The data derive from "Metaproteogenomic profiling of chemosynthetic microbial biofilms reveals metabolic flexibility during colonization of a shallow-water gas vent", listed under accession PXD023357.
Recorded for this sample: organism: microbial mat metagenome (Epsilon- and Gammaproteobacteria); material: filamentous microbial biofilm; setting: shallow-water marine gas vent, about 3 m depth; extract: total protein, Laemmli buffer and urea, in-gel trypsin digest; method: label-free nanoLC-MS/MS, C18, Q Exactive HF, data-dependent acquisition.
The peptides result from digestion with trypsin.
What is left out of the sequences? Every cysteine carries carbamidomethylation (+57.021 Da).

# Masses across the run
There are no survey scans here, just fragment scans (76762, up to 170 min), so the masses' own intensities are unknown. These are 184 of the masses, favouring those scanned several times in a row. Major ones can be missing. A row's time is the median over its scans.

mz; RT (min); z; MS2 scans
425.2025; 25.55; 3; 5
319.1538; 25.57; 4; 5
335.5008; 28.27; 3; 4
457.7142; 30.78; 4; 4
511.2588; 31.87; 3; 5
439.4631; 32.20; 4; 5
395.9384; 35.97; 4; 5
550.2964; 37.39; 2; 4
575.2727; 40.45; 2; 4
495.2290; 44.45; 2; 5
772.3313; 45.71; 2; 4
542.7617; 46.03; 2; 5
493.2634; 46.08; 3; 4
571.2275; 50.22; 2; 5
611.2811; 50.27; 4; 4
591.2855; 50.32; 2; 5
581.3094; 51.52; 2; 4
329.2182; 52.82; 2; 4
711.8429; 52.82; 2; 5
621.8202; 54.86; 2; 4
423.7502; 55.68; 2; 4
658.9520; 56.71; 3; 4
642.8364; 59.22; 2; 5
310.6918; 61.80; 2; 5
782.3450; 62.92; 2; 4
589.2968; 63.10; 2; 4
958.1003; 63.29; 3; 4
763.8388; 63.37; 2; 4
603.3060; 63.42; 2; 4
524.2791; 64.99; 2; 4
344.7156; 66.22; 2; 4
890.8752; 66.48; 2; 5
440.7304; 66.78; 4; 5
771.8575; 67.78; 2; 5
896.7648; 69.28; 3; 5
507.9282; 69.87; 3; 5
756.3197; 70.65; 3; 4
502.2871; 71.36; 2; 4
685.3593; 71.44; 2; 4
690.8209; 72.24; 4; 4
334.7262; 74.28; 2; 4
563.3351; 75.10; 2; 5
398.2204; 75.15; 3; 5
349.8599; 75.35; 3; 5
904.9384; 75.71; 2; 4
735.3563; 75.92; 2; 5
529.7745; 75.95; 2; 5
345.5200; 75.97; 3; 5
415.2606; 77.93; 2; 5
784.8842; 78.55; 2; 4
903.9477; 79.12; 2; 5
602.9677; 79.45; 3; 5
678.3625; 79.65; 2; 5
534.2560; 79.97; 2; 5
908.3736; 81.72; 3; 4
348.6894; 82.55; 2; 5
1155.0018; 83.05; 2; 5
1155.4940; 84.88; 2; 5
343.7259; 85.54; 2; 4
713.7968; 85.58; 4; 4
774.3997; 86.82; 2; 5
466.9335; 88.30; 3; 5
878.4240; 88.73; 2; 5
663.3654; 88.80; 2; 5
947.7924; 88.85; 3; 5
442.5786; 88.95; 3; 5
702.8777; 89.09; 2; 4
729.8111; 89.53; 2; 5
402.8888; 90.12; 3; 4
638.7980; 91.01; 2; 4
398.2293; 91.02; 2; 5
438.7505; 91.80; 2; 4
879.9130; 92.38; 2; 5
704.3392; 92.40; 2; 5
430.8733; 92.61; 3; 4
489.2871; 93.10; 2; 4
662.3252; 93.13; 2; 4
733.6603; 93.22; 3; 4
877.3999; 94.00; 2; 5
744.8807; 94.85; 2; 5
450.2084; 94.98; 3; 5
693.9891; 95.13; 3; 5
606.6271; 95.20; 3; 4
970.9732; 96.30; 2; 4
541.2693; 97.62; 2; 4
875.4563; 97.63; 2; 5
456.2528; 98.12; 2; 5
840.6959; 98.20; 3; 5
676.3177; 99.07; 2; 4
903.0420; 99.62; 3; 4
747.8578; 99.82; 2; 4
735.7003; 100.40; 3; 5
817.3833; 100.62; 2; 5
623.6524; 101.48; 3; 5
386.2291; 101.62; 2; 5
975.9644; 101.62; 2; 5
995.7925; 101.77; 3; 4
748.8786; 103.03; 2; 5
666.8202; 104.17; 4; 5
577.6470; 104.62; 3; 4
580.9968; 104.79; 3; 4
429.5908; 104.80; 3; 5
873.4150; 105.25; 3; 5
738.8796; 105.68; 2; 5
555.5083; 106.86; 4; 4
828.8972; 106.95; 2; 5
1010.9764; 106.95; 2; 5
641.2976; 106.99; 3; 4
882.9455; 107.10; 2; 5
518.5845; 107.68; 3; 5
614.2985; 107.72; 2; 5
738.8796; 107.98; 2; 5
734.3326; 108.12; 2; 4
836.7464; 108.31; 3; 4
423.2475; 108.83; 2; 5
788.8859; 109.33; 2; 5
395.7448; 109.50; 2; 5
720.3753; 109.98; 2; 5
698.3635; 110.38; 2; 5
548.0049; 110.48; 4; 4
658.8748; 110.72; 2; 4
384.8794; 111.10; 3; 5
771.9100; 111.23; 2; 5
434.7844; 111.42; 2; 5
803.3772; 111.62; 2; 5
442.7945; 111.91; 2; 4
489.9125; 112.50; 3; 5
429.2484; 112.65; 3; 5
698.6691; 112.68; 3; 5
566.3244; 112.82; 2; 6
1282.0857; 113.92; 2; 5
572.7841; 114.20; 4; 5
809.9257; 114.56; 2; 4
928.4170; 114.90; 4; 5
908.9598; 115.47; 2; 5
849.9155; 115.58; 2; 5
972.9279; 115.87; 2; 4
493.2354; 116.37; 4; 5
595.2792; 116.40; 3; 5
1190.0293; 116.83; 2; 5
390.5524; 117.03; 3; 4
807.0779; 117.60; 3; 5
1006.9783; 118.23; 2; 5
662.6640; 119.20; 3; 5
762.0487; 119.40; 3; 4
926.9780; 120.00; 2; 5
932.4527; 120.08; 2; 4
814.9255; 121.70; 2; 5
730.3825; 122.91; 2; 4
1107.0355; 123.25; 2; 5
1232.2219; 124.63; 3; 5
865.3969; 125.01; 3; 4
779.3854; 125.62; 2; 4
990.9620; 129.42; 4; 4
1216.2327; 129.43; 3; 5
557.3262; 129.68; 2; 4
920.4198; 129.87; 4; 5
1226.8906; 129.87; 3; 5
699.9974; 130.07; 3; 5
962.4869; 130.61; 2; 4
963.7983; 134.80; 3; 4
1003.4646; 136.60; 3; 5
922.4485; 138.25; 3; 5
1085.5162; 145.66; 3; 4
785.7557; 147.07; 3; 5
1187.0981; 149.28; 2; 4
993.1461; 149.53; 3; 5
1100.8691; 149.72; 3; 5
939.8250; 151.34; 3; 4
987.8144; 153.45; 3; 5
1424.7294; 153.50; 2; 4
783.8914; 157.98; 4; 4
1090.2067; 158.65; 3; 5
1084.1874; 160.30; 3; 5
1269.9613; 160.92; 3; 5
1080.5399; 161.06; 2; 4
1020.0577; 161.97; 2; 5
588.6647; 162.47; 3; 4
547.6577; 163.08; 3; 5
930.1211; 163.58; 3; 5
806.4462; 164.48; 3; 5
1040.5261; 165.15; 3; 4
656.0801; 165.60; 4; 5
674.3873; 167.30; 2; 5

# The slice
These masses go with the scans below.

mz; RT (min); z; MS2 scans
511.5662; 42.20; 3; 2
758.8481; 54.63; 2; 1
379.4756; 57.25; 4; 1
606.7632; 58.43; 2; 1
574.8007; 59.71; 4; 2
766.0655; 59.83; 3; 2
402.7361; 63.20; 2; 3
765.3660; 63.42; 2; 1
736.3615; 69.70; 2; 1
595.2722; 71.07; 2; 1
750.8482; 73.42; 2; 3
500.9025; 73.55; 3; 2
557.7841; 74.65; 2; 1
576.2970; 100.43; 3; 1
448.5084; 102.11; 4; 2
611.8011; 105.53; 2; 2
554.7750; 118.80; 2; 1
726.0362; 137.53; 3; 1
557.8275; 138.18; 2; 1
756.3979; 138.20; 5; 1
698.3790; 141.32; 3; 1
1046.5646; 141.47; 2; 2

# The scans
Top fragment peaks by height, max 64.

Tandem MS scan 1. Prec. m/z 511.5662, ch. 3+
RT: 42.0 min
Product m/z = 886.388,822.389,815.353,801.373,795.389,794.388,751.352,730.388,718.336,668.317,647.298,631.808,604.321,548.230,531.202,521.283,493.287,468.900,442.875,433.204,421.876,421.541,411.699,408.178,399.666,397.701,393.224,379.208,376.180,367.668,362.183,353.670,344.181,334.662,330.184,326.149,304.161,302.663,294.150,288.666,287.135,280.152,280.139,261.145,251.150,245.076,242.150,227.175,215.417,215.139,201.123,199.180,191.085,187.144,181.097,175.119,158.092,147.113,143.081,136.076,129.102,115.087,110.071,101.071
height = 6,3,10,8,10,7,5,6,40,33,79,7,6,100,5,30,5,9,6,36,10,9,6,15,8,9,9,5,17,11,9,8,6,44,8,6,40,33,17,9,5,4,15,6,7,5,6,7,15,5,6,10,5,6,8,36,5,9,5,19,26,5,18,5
Possible sequences:
1. AAHLQM[+15.9949]M[+15.9949]AVDEER, probability 0.99
Explained peaks: {"immonium Q": 101.071, "immonium H": 110.071, "a2": 115.087, "b2": 143.081, "y1-NH3": 158.092, "y1": 175.119, "LQ internal": 242.150, "DE internal": 245.076, "HL internal": 251.150, "b5++": 261.145, "b3": 280.139, "y2-NH3": 287.135, "y2": 304.161, "b6-NH3++": 326.149, "b6++": 334.662, "HLQ internal": 379.208, "b4": 393.224, "b7-NH3++": 399.666, "b7++": 408.178, "y3": 433.204, "a5": 493.287, "b5": 521.283, "y4-NH3": 531.202, "y4": 548.230, "b6-CH4SO": 604.321, "y5": 647.298, "b6": 668.317, "y6": 718.336, "b7-CH4SO": 751.352, "y7-CH4SO": 801.373, "b7": 815.353, "b8-CH4SO": 822.389, "b8": 886.388}

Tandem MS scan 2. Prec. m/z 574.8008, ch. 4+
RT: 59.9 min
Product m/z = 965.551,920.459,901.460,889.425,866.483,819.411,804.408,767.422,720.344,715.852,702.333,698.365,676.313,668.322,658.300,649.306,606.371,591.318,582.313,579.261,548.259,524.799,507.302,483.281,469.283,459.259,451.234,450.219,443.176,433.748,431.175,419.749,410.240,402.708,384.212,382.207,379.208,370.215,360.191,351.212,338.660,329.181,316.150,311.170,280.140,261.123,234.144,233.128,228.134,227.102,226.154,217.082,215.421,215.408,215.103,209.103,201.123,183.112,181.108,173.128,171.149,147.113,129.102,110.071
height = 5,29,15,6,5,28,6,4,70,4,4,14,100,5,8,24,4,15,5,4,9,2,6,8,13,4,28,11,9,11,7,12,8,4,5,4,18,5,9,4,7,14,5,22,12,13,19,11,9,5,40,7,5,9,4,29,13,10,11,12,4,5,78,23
Possible sequences:
1. HAAVKPYVVTDVDPKPT[+27.9949]SESK, probability 0.80
2. HAAVKPYVVTDVDPKPTS[+27.9949]ESK, probability 0.10
The peaks do not settle the modification site.
Explained peaks for the first candidate: {"immonium H": 110.071, "y1-H2O": 129.102, "y1": 147.113, "VT-CO internal": 173.128, "a2": 181.108, "VT-H2O internal": 183.112, "VT internal": 201.123, "b2": 209.103, "DV internal": 215.103, "TD internal": 217.082, "KP internal": 226.154, "PT[+27.9949] internal": 227.102, "PY-CO internal": 233.128, "y2": 234.144, "PY internal": 261.123, "b3": 280.140, "VTD internal": 316.150, "y6++": 338.660, "a4": 351.212, "PYV internal": 360.191, "b4": 379.208, "b7++": 384.212, "y7++": 402.708, "TDVD internal": 431.175, "b8++": 433.748, "PT[+27.9949]SE internal": 443.176, "y4": 450.219, "y8++": 451.234, "PYVV internal": 459.259, "b9++": 483.281, "b5": 507.302, "b10-H2O++": 524.799, "y5": 579.261, "b11-H2O++": 582.313, "b11++": 591.318, "y6-H2O": 658.300, "PKPT[+27.9949]SE internal": 668.322, "y6": 676.313, "b13++": 698.365, "y13++": 715.852, "b7": 767.422, "y7": 804.408, "b8": 866.483, "y8": 901.460, "b9": 965.551}

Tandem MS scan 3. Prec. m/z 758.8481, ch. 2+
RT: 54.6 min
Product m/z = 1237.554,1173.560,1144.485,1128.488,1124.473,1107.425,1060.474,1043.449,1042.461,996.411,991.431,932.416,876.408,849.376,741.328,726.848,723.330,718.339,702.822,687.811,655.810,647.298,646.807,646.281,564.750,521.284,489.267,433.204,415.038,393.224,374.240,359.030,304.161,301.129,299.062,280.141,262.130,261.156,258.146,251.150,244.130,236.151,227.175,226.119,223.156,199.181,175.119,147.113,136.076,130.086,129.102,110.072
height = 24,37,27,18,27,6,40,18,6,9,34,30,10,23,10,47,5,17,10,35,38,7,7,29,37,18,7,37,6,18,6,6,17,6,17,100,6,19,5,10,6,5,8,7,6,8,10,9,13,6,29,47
Against scan 1, this peptide measures about 16.00 Da lighter. Recurring here: scan 1's b3, b4, b5, y1, y2, y3, y5 and y6.
Possible sequences:
1. AAHLQM[+15.9949]MAVDEER, probability 0.95
Explained peaks: {"immonium H": 110.072, "y1": 175.119, "HL-CO internal": 223.156, "HL internal": 251.150, "b3-H2O": 262.130, "b3": 280.141, "y2": 304.161, "b4": 393.224, "y3": 433.204, "b5": 521.284, "y5": 647.298, "y11-CH4SO++": 655.810, "y11++": 687.811, "y6": 718.339, "y12++": 723.330, "parent-CH4SO++": 726.848, "y7": 849.376, "y8-CH4SO": 932.416, "y8": 996.411, "y9-CH4SO": 1060.474, "y9": 1124.473, "y10-CH4SO": 1173.560, "y10": 1237.554}

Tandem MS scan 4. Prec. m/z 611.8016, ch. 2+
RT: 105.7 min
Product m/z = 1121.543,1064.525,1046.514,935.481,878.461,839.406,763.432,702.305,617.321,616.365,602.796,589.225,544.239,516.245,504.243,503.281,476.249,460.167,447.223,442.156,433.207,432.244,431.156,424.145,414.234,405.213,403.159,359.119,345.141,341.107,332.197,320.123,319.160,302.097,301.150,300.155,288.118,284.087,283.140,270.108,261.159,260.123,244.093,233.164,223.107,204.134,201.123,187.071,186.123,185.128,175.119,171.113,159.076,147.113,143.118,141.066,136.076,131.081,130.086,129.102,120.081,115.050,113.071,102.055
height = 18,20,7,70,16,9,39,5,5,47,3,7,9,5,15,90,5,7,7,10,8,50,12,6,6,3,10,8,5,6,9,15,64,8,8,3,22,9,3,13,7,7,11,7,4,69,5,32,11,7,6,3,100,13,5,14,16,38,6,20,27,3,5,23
Possible sequences:
1. TGS[+27.9949]GEFLALDGK, probability 0.85
Explained peaks: {"immonium E": 102.055, "immonium F": 120.081, "y1-H2O": 129.102, "y1-NH3": 130.086, "a2": 131.081, "b2-H2O": 141.066, "y1": 147.113, "b2": 159.076, "LA internal": 185.128, "y2-H2O": 186.123, "GE internal": 187.071, "y2": 204.134, "FL-CO internal": 233.164, "FL internal": 261.159, "S[+27.9949]GE-H2O internal": 284.087, "ALD internal": 300.155, "y3-H2O": 301.150, "S[+27.9949]GE internal": 302.097, "y3": 319.160, "FLA internal": 332.197, "GS[+27.9949]GE internal": 359.119, "y4-H2O": 414.234, "y4": 432.244, "b5-H2O": 442.156, "GEFL internal": 447.223, "b5": 460.167, "y5": 503.281, "b6-H2O": 589.225, "parent-H2O++": 602.796, "y6": 616.365, "b7-H2O": 702.305, "y7": 763.432, "y10-H2O": 1046.514, "y10": 1064.525, "y11": 1121.543}

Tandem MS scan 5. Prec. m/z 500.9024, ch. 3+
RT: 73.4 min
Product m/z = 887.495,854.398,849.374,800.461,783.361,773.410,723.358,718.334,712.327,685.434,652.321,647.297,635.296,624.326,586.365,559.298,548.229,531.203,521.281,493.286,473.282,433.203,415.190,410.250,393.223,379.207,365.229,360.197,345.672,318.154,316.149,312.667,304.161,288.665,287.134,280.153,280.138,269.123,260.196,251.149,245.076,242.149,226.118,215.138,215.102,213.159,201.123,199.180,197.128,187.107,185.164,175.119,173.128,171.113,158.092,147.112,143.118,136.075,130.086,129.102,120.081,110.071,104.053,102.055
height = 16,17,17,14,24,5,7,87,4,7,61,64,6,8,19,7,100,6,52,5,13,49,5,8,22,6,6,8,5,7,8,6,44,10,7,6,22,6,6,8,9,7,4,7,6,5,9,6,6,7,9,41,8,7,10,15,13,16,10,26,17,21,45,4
Relative to scan 3, this peptide measures about 16.00 Da lighter. Shared peaks include that scan's b4, b5, y1, y2, y3, y5, y6 and y7.
Possible sequences:
1. AAHLQMMAVDEER, probability 0.99
Explained peaks: {"immonium E": 102.055, "immonium M": 104.053, "immonium H": 110.071, "AV-CO internal": 143.118, "y1-NH3": 158.092, "AV internal": 171.113, "y1": 175.119, "VD-CO internal": 187.107, "VD internal": 215.102, "LQ internal": 242.149, "DE internal": 245.076, "HL internal": 251.149, "b3": 280.138, "y2-NH3": 287.134, "y2": 304.161, "b6-NH3++": 318.154, "a4": 365.229, "HLQ internal": 379.207, "b4": 393.223, "y3-H2O": 415.190, "y3": 433.203, "a5": 493.286, "b5": 521.281, "y4-NH3": 531.203, "y4": 548.229, "a6": 624.326, "b6-NH3": 635.296, "y5": 647.297, "b6": 652.321, "y6": 718.334, "b7": 783.361, "y7": 849.374, "b8": 854.398}

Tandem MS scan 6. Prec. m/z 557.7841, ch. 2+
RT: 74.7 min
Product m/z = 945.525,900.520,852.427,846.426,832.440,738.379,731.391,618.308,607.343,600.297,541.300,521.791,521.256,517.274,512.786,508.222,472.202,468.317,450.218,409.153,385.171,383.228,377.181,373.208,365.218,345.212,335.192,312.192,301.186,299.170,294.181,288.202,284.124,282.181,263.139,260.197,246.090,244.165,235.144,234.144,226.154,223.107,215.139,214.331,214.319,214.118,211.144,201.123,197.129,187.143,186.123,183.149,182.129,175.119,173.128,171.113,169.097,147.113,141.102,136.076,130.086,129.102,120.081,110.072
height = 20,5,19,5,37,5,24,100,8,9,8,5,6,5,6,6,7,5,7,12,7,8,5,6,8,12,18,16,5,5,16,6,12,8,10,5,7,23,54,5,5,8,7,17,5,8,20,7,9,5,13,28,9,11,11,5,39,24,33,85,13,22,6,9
Possible sequences:
1. YVNMYVTPK, probability 0.99
Explained peaks: {"y1-H2O": 129.102, "y1-NH3": 130.086, "immonium Y": 136.076, "y1": 147.113, "y2-H2O": 226.154, "a2": 235.144, "y2": 244.165, "b2": 263.139, "y3": 345.212, "b3": 377.181, "NMY internal": 409.153, "b4": 508.222, "y5": 607.343, "y6": 738.379, "y7": 852.427}

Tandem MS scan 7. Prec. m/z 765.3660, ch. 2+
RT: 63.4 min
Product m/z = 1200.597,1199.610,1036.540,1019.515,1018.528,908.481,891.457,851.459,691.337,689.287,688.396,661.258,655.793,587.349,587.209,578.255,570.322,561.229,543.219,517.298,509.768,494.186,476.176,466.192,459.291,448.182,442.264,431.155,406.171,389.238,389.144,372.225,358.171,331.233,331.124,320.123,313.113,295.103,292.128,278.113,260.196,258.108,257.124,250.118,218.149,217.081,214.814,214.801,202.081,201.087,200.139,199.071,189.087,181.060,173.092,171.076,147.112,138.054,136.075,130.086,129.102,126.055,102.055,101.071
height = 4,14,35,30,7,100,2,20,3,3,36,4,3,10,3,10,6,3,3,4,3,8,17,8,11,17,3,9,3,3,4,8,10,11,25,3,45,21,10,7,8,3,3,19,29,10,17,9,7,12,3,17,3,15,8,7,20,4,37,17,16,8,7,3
Possible sequences:
1. ESNYQGYTQQIAK, probability 0.99
Explained peaks: {"immonium Q": 101.071, "a1": 102.055, "y1-H2O": 129.102, "y1-NH3": 130.086, "immonium Y": 136.075, "y1": 147.112, "a2": 189.087, "b2-H2O": 199.071, "y2-H2O": 200.139, "SN internal": 202.081, "b2": 217.081, "y2": 218.149, "NY-CO internal": 250.118, "QQ internal": 257.124, "NY internal": 278.113, "YQ internal": 292.128, "b3-H2O": 313.113, "b3": 331.124, "y3": 331.233, "TQQ internal": 358.171, "NYQ internal": 406.171, "y4-NH3": 442.264, "y4": 459.291, "a4": 466.192, "b4-H2O": 476.176, "b4": 494.186, "y9-H2O++": 509.768, "y5-NH3": 570.322, "y5": 587.349, "b6-H2O": 661.258, "y6": 688.396, "y7": 851.459, "y8-NH3": 891.457, "y8": 908.481, "y9-H2O": 1018.528, "y9-NH3": 1019.515, "y9": 1036.540, "y10": 1199.610}

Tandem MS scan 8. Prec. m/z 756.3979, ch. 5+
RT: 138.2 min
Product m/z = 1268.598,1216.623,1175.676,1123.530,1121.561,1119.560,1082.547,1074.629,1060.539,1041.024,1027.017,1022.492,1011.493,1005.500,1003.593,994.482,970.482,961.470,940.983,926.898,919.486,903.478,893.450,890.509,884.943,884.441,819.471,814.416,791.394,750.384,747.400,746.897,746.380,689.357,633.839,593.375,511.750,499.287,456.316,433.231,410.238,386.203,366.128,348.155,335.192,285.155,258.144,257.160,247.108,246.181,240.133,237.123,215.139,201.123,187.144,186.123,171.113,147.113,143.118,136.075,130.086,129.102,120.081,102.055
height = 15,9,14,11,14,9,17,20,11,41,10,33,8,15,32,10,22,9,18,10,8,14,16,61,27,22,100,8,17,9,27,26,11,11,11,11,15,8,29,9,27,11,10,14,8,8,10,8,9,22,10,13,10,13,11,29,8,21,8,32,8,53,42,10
Possible sequences:
1. LGNKFEGFEVFTTRPDTIQGVTYTALAPEHPIVK with an M+2 precursor, probability 0.80
2. LGNKFEGFEVFTTRPDTIQ[+0.9840]GVTYTALAPEHPIVK with an M+1 precursor, probability 0.20
Deamidation and a 13C precursor both add about 1 Da.
Explained peaks for the first candidate: {"immonium E": 102.055, "immonium F": 120.081, "y1-H2O": 129.102, "y1-NH3": 130.086, "immonium Y": 136.075, "a2": 143.118, "y1": 147.113, "b2": 171.113, "TI-CO internal": 187.144, "VT internal": 201.123, "TI internal": 215.139, "GVT-H2O internal": 240.133, "y2": 246.181, "a3": 257.160, "GVT internal": 258.144, "b3": 285.155, "QGVT internal": 386.203, "y7++": 410.238, "y4": 456.316, "b9++": 511.750, "y5": 593.375, "b6": 689.357, "b7": 746.380, "y7": 819.471, "y8": 890.509, "b8": 893.450, "b17-H2O++": 961.470, "b17++": 970.482, "y9": 1003.593, "b9": 1022.492, "b18++": 1027.017, "y10": 1074.629, "b19-NH3++": 1082.547, "b20++": 1119.560, "b10": 1121.561, "y11": 1175.676}

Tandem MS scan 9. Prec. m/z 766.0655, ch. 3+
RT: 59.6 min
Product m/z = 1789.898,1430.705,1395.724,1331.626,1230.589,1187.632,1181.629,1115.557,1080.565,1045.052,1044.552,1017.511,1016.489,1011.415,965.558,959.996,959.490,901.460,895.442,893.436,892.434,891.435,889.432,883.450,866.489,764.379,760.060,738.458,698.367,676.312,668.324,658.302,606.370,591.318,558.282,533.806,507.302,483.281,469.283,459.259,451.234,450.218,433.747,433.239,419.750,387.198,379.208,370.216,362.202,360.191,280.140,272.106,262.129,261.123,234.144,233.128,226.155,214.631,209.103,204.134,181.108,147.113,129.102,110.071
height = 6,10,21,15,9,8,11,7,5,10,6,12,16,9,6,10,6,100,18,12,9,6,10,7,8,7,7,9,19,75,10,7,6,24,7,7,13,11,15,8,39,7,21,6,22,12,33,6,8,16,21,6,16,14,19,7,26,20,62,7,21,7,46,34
Possible sequences:
1. HAAVKPYVVTDVDPKPT[+27.9949]SESK, probability 0.85
Explained peaks: {"immonium H": 110.071, "y1-H2O": 129.102, "y1": 147.113, "a2": 181.108, "b2": 209.103, "KP internal": 226.155, "PY-CO internal": 233.128, "y2": 234.144, "PY internal": 261.123, "b3-H2O": 262.129, "b3": 280.140, "PYV internal": 360.191, "b4": 379.208, "b8++": 433.747, "y4": 450.218, "y8++": 451.234, "PYVV internal": 459.259, "b9++": 483.281, "b5": 507.302, "b10++": 533.806, "y10++": 558.282, "b11++": 591.318, "y6-H2O": 658.302, "PKPT[+27.9949]SE internal": 668.324, "y6": 676.312, "b13++": 698.367, "parent-H2O+++": 760.060, "b8": 866.489, "y8-H2O": 883.450, "y16++": 895.442, "y8": 901.460, "y17++": 959.490, "y17++ M+1": 959.996, "b9": 965.558, "y9": 1016.489, "y19++": 1044.552, "y19++ M+1": 1045.052, "y10": 1115.557, "b11": 1181.629, "y11": 1230.589, "y12": 1331.626, "b13": 1395.724, "y13": 1430.705, "y16": 1789.898}

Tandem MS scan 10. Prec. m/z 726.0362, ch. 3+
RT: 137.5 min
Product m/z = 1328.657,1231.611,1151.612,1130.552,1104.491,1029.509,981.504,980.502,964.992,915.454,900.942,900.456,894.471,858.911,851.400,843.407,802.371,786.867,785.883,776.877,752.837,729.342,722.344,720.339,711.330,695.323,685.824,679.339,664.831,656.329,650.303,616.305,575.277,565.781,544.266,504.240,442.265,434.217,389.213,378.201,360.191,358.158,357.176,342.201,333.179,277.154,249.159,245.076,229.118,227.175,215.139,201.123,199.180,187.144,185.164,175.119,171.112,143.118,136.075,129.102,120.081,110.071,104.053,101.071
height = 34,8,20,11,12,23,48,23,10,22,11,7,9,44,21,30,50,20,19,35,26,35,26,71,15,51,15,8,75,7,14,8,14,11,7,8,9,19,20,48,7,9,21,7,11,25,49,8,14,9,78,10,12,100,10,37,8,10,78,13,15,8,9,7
Possible sequences:
1. TLYILDEPTTGLHFADVDR, probability 0.99
Explained peaks: {"immonium H": 110.071, "immonium F": 120.081, "immonium Y": 136.075, "GL-CO internal": 143.118, "GL internal": 171.112, "y1": 175.119, "a2": 187.144, "IL-CO internal": 199.180, "LD-CO internal": 201.123, "b2": 215.139, "IL internal": 227.175, "LD internal": 229.118, "DE internal": 245.076, "LY-CO internal": 249.159, "LY internal": 277.154, "ILD internal": 342.201, "PTTG internal": 357.176, "LDE internal": 358.158, "b3-H2O": 360.191, "b3": 378.201, "y3": 389.213, "y4": 504.240, "y10++": 565.781, "y5": 575.277, "y11++": 616.305, "y12++": 664.831, "y6": 722.344, "y14++": 786.867, "y15++": 843.407, "y9": 1029.509, "y10": 1130.552, "y11": 1231.611, "y12": 1328.657}

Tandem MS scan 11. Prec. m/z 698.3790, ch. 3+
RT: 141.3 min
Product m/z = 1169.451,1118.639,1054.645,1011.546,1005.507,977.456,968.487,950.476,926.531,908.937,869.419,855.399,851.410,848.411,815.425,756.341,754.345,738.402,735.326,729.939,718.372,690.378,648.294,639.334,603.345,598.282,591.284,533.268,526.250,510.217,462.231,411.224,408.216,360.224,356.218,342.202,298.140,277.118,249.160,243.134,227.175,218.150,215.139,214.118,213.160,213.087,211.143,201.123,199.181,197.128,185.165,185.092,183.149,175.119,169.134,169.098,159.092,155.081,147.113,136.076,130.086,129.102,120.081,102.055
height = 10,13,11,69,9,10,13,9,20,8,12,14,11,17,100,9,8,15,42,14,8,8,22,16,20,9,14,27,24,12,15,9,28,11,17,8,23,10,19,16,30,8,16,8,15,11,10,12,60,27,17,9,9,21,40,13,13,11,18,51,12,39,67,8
Possible sequences:
1. ETPAEIDLVLPVPDSGVAAAK with an M+1 precursor, probability 0.99
Explained peaks: {"a1": 102.055, "y1-H2O": 129.102, "y1-NH3": 130.086, "y1": 147.113, "y2-NH3": 201.123, "b2-H2O": 213.087, "AAA internal": 214.118, "y2": 218.150, "PAE internal": 298.140, "IDL internal": 342.202, "y4": 360.224, "y9++": 408.216, "PAEI internal": 411.224, "b5-H2O": 510.217, "PAEID internal": 526.250, "y7": 603.345, "PAEIDL internal": 639.334, "y8": 718.372, "b7": 756.341, "y9": 815.425, "b8-H2O": 851.410, "b8": 869.419, "b9-H2O": 950.476, "b9": 968.487, "y11": 1011.546}

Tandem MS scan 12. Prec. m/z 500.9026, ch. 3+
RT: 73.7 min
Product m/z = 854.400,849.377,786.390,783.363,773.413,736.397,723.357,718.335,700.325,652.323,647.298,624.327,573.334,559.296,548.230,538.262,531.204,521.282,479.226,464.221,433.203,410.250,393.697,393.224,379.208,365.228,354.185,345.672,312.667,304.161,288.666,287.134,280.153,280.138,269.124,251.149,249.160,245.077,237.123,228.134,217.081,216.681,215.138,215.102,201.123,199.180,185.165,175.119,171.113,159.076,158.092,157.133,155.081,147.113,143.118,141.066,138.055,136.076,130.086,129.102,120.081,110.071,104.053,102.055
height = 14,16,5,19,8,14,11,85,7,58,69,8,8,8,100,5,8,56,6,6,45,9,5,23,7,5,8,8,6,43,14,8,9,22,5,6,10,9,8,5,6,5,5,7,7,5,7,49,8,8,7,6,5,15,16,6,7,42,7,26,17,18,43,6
The same precursor as scan 5 and at about the same time. Shared peaks include that scan's b8, y1, y2, y3, y4, y5, y6 and y7.
Possible sequences:
1. AAHLQMMAVDEER, probability 0.99
Explained peaks: {"immonium E": 102.055, "immonium M": 104.053, "immonium H": 110.071, "AV-CO internal": 143.118, "y1-NH3": 158.092, "AV internal": 171.113, "y1": 175.119, "VD internal": 215.102, "DE-CO internal": 217.081, "DE internal": 245.077, "HL internal": 251.149, "b3": 280.138, "y2-NH3": 287.134, "y2": 304.161, "a4": 365.228, "HLQ internal": 379.208, "b4": 393.224, "y3": 433.203, "b5": 521.282, "y4-NH3": 531.204, "y4": 548.230, "a6": 624.327, "y5": 647.298, "b6": 652.323, "y6-H2O": 700.325, "y6": 718.335, "b7": 783.363, "y7": 849.377, "b8": 854.400}

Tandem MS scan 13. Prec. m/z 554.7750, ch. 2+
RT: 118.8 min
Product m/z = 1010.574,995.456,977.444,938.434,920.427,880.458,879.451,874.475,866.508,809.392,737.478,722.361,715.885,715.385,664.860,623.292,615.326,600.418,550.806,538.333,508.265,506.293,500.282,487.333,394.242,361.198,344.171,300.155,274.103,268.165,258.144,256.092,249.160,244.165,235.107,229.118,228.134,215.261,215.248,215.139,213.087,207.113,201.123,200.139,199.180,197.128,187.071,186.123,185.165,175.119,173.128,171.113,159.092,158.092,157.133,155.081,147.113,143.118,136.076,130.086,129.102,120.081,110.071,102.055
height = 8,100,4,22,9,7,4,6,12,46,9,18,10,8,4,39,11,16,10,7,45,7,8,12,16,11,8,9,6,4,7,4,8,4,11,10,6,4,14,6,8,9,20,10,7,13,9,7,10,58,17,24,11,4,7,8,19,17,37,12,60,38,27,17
Possible sequences:
1. IGESVDFWR, probability 0.99
Explained peaks: {"immonium E": 102.055, "immonium F": 120.081, "a2": 143.118, "y1-NH3": 158.092, "immonium W": 159.092, "b2": 171.113, "y1": 175.119, "GE internal": 187.071, "GES-H2O internal": 256.092, "GES internal": 274.103, "b3": 300.155, "y2-NH3": 344.171, "y2": 361.198, "y3": 508.265, "y4": 623.292, "y5": 722.361, "y6": 809.392, "y7-H2O": 920.427, "y7": 938.434, "y8-H2O": 977.444, "y8": 995.456}

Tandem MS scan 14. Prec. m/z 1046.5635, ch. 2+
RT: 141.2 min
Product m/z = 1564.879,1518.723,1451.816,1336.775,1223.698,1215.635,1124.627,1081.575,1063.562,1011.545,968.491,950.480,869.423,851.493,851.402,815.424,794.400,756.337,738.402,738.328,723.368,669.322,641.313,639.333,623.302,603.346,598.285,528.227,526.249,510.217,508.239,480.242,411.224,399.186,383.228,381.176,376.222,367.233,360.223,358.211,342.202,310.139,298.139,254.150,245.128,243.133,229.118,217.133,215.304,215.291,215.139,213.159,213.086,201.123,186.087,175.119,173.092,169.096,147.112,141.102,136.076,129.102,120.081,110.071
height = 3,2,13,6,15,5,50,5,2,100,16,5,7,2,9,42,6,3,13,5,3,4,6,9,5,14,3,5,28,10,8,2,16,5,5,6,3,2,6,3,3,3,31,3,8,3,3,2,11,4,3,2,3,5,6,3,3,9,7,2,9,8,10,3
Possible sequences:
1. ETPAEIDLVLPVPDSGVAAAK, probability 0.99
Explained peaks: {"y1-H2O": 129.102, "PA-CO internal": 141.102, "y1": 147.112, "PA internal": 169.096, "y2-NH3": 201.123, "b2-H2O": 213.086, "LV internal": 213.159, "EI-CO internal": 215.139, "ID internal": 229.118, "EI internal": 243.133, "PAE internal": 298.139, "b3-H2O": 310.139, "IDL internal": 342.202, "y4": 360.223, "b4-H2O": 381.176, "b4": 399.186, "PAEI internal": 411.224, "b5-H2O": 510.217, "PAEID internal": 526.249, "b5": 528.227, "y7": 603.346, "b6-H2O": 623.302, "PAEIDL internal": 639.333, "b6": 641.313, "b7-H2O": 738.328, "b7": 756.337, "y9": 815.424, "b8": 869.423, "b9-H2O": 950.480, "b9": 968.491, "y11": 1011.545, "b10-H2O": 1063.562, "b10": 1081.575, "y12": 1124.627, "y13": 1223.698, "y14": 1336.775, "y15": 1451.816, "y16": 1564.879}

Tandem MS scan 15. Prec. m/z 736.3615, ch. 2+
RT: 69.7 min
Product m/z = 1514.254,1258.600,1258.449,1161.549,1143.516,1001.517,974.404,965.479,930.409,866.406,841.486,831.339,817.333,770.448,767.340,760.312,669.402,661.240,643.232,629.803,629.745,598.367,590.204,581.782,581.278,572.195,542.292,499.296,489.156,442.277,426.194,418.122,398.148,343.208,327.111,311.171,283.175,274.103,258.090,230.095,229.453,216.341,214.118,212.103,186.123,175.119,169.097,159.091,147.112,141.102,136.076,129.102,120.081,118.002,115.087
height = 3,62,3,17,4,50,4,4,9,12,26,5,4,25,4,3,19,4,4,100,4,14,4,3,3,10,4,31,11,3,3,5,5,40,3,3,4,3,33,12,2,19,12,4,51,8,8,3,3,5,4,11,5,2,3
Possible sequences:
1. NVPCCATAVGVPAR, probability 0.99
Explained peaks: {"PA-CO internal": 141.102, "PA internal": 169.097, "y1": 175.119, "a2": 186.123, "b2": 214.118, "PC-CO internal": 230.095, "PC internal": 258.090, "a3": 283.175, "b3": 311.171, "y3": 343.208, "PCC internal": 418.122, "y4": 442.277, "PCCA internal": 489.156, "y5": 499.296, "y11++": 581.278, "y11++ M+1": 581.782, "PCCAT internal": 590.204, "y6": 598.367, "y12++": 629.803, "PCCATA internal": 661.240, "y7": 669.402, "y8": 770.448, "y9": 841.486, "y10": 1001.517, "y11": 1161.549, "y12": 1258.600}

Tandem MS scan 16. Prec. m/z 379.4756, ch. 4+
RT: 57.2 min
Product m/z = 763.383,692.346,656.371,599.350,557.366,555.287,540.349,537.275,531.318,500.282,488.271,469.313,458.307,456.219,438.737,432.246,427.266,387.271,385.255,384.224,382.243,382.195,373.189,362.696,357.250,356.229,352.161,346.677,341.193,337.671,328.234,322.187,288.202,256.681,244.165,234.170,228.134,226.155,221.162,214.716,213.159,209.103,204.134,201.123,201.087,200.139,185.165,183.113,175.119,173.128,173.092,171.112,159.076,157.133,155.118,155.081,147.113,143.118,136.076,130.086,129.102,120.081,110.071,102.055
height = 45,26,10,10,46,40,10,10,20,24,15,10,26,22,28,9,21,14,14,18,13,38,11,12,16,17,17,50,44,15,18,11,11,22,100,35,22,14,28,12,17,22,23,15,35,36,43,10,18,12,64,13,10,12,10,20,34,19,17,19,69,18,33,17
Possible sequences:
1. IKNIAVIAHVDHGK, probability 0.99
Explained peaks: {"immonium H": 110.071, "y1-H2O": 129.102, "y1-NH3": 130.086, "y1": 147.113, "y2": 204.134, "b4-H2O++": 226.155, "IAH internal": 322.187, "a3": 328.234, "y6-H2O++": 337.671, "y3": 341.193, "y6++": 346.677, "HVD internal": 352.161, "b3": 356.229, "y7-H2O++": 373.189, "y7++": 382.195, "KNIA internal": 427.266, "y8++": 438.737, "y4": 456.219, "b4": 469.313, "y9++": 488.271, "y5-H2O": 537.275, "b5": 540.349, "y5": 555.287, "y6": 692.346, "y7": 763.383}

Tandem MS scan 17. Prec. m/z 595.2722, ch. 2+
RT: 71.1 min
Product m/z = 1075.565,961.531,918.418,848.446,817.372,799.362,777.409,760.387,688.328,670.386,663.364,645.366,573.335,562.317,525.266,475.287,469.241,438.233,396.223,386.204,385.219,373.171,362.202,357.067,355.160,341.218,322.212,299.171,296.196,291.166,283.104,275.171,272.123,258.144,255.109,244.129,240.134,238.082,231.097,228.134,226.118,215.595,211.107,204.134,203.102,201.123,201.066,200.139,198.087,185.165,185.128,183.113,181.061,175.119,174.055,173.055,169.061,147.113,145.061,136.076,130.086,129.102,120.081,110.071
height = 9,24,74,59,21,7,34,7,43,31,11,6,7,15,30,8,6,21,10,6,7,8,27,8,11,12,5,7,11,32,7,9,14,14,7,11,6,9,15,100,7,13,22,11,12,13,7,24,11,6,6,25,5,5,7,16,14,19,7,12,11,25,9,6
Possible sequences:
1. DGVTEYSFSGK, probability 0.99
Explained peaks: {"immonium F": 120.081, "y1-H2O": 129.102, "y1-NH3": 130.086, "immonium Y": 136.076, "a2": 145.061, "y1": 147.113, "b2": 173.055, "y2": 204.134, "GVT-H2O internal": 240.134, "a3": 244.129, "GVT internal": 258.144, "b3": 272.123, "y3": 291.166, "b4-H2O": 355.160, "b4": 373.171, "y4": 438.233, "y5": 525.266, "y6": 688.328, "y7-H2O": 799.362, "y7": 817.372, "y8": 918.418}

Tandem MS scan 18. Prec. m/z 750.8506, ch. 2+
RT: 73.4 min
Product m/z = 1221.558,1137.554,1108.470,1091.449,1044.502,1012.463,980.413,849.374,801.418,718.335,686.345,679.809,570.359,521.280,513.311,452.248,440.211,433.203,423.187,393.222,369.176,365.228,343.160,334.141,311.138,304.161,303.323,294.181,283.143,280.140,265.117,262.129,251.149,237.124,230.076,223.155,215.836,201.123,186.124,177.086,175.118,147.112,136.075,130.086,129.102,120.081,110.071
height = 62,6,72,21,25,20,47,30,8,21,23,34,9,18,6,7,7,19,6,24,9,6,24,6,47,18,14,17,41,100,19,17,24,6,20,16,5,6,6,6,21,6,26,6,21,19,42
The same neutral mass as scan 12, at another charge and at about the same time. Recurring here: scan 12's b3, b4, b5, y1, y2, y3, y6 and y7.
Possible sequences:
1. AAHLQMMAVDEER, probability 0.99
Explained peaks: {"immonium H": 110.071, "y1": 175.118, "HL-CO internal": 223.155, "HL internal": 251.149, "b3-H2O": 262.129, "b3": 280.140, "y2": 304.161, "a4": 365.228, "b4": 393.222, "y3": 433.203, "b5": 521.280, "y11++": 679.809, "y6": 718.335, "y7": 849.374, "y8": 980.413, "y9-NH3": 1091.449, "y9": 1108.470, "y10": 1221.558}

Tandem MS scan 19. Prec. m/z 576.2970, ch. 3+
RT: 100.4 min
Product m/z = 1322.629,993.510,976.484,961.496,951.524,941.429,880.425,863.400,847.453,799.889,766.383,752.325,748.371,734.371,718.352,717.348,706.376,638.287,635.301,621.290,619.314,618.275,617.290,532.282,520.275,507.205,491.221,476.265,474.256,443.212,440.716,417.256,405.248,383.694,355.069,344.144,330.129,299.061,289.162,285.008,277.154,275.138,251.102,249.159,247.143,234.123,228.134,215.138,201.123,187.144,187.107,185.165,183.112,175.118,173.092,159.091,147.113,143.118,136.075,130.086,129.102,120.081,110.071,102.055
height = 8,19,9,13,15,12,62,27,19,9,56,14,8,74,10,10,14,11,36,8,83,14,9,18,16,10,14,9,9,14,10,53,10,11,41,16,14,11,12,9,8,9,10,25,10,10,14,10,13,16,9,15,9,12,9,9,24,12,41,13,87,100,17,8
Possible sequences:
1. KYIDDVLNFSDNRK, probability 0.99
Explained peaks: {"immonium F": 120.081, "y1-H2O": 129.102, "y1-NH3": 130.086, "immonium Y": 136.075, "y1": 147.113, "LN internal": 228.134, "YI-CO internal": 249.159, "b2-NH3": 275.138, "YI internal": 277.154, "DDV internal": 330.129, "IDD internal": 344.144, "y6++": 383.694, "b3": 405.248, "y3": 417.256, "y7++": 440.716, "IDDV internal": 443.212, "YIDD internal": 507.205, "b4": 520.275, "y4": 532.282, "b5-H2O": 617.290, "b5-NH3": 618.275, "y5": 619.314, "b5": 635.301, "a6": 706.376, "b6-NH3": 717.348, "b6": 734.371, "y6-H2O": 748.371, "y6": 766.383, "y13++": 799.889, "b7": 847.453, "y7-NH3": 863.400, "y7": 880.425, "b8": 961.496, "y8-NH3": 976.484, "y8": 993.510, "y11": 1322.629}

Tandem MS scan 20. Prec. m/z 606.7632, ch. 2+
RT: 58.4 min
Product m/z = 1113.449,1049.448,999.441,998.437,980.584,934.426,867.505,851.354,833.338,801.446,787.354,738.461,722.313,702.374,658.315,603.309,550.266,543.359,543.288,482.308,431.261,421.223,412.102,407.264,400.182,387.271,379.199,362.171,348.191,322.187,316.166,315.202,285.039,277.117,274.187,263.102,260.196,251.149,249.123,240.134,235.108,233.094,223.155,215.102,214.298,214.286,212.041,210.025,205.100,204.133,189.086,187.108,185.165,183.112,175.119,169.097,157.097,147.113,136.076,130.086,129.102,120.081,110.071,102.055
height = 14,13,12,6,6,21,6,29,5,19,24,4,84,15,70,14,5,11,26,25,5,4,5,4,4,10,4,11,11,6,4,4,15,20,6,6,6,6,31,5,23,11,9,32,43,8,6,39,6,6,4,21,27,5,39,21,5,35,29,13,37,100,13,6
Possible sequences:
1. VDFEN[+0.9840]GEM[+15.9949]VR, probability 0.95
Explained peaks: {"immonium E": 102.055, "immonium F": 120.081, "y1": 175.119, "a2": 187.108, "b2": 215.102, "y2": 274.187, "b3": 362.171, "y3": 421.223, "y5-CH4SO": 543.288, "y4": 550.266, "y6-CH4SO": 658.315, "y6": 722.313, "y7-CH4SO": 787.354, "y7-H2O": 833.338, "y7": 851.354, "y8-CH4SO": 934.426, "y9-CH4SO": 1049.448, "y9": 1113.449}

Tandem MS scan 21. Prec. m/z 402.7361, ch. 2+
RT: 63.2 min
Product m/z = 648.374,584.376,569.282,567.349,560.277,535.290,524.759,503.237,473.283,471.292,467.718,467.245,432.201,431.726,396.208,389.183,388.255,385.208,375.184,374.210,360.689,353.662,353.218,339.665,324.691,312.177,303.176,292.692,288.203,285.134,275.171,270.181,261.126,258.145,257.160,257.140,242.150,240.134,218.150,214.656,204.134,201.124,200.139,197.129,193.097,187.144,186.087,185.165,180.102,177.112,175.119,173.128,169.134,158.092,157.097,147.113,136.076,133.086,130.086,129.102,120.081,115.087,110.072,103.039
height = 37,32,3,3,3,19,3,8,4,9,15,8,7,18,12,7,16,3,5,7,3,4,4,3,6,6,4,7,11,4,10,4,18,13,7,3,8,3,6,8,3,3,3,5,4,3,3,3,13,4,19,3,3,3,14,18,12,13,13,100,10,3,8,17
Possible sequences:
1. GVLM[+15.9949]LQK, probability 0.85
Explained peaks: {"a2": 129.102, "y1-NH3": 130.086, "y1": 147.113, "b2": 157.097, "y2-H2O": 257.160, "y2-NH3": 258.145, "b3": 270.181, "y2": 275.171, "y5-CH4SO++": 292.692, "y5++": 324.691, "b4-CH4SO": 353.218, "LM[+15.9949]L internal": 374.210, "y3": 388.255, "M[+15.9949]LQ internal": 389.183, "y4-CH4SO": 471.292, "y4": 535.290, "y5-CH4SO": 584.376, "y5": 648.374}

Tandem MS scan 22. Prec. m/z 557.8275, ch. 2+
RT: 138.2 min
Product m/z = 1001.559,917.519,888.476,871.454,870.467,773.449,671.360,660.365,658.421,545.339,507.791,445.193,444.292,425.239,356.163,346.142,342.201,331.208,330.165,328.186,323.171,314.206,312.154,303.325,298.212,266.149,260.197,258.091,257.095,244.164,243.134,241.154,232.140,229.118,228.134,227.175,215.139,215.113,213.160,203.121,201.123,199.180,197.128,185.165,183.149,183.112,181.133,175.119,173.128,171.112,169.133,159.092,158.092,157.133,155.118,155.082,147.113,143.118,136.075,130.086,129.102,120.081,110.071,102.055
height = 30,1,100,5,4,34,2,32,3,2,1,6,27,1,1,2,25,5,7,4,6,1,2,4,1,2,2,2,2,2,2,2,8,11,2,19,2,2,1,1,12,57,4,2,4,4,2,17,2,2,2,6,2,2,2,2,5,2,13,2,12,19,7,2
Possible sequences:
1. ILDLTDLVGR, probability 0.99
Explained peaks: {"y1-NH3": 158.092, "y1": 175.119, "LV-CO internal": 185.165, "LT-H2O internal": 197.128, "a2": 199.180, "LD-CO internal": 201.123, "LV internal": 213.160, "y2-NH3": 215.113, "LT internal": 215.139, "b2": 227.175, "LD internal": 229.118, "y2": 232.140, "DLT-H2O internal": 312.154, "a3": 314.206, "DLV internal": 328.186, "DLT internal": 330.165, "y3": 331.208, "b3": 342.201, "y4": 444.292, "DLTD internal": 445.193, "y6": 660.365, "b6": 671.360, "y7": 773.449, "y8-H2O": 870.467, "y8-NH3": 871.454, "y8": 888.476, "y9": 1001.559}

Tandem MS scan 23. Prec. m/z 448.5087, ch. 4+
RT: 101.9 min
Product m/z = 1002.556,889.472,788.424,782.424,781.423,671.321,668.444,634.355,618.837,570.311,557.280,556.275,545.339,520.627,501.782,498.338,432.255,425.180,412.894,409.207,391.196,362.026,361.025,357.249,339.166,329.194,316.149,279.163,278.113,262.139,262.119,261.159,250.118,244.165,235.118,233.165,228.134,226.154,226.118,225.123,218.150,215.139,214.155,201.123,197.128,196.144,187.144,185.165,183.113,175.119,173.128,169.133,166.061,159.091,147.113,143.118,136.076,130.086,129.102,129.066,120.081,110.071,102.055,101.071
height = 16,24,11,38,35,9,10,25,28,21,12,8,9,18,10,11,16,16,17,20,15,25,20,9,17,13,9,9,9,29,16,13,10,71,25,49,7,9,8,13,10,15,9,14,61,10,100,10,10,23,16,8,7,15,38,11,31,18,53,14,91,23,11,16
Possible sequences:
1. TIQIVPHITNEIKER, probability 0.99
Explained peaks: {"immonium Q": 101.071, "immonium E": 102.055, "immonium H": 110.071, "y1": 175.119, "a2": 187.144, "b2-H2O": 197.128, "b2": 215.139, "y10+++": 412.894, "y3": 432.255, "y8++": 501.782, "y4": 545.339, "y9++": 570.311, "y10++": 618.837, "y6": 788.424, "y7": 889.472, "y8": 1002.556}

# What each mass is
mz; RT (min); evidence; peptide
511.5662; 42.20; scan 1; AAHLQM[+15.9949]M[+15.9949]AVDEER
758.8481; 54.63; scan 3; AAHLQM[+15.9949]MAVDEER
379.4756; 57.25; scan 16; IKNIAVIAHVDHGK
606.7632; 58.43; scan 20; VDFEN[+0.9840]GEM[+15.9949]VR
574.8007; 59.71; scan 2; HAAVKPYVVTDVDPKPT[+27.9949]SESK (site uncertain)
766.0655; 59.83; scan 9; HAAVKPYVVTDVDPKPT[+27.9949]SESK
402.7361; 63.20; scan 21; GVLM[+15.9949]LQK
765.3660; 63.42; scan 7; ESNYQGYTQQIAK
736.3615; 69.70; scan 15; NVPCCATAVGVPAR
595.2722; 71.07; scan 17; DGVTEYSFSGK
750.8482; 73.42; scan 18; AAHLQMMAVDEER
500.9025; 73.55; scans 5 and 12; AAHLQMMAVDEER
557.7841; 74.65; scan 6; YVNMYVTPK
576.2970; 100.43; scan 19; KYIDDVLNFSDNRK
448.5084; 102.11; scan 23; TIQIVPHITNEIKER
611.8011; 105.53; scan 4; TGS[+27.9949]GEFLALDGK
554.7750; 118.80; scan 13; IGESVDFWR
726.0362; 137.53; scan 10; TLYILDEPTTGLHFADVDR
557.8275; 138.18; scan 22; ILDLTDLVGR
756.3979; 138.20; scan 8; LGNKFEGFEVFTTRPDTIQGVTYTALAPEHPIVK with an M+2 precursor (uncertain)
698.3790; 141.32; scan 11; ETPAEIDLVLPVPDSGVAAAK with an M+1 precursor
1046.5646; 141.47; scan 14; ETPAEIDLVLPVPDSGVAAAK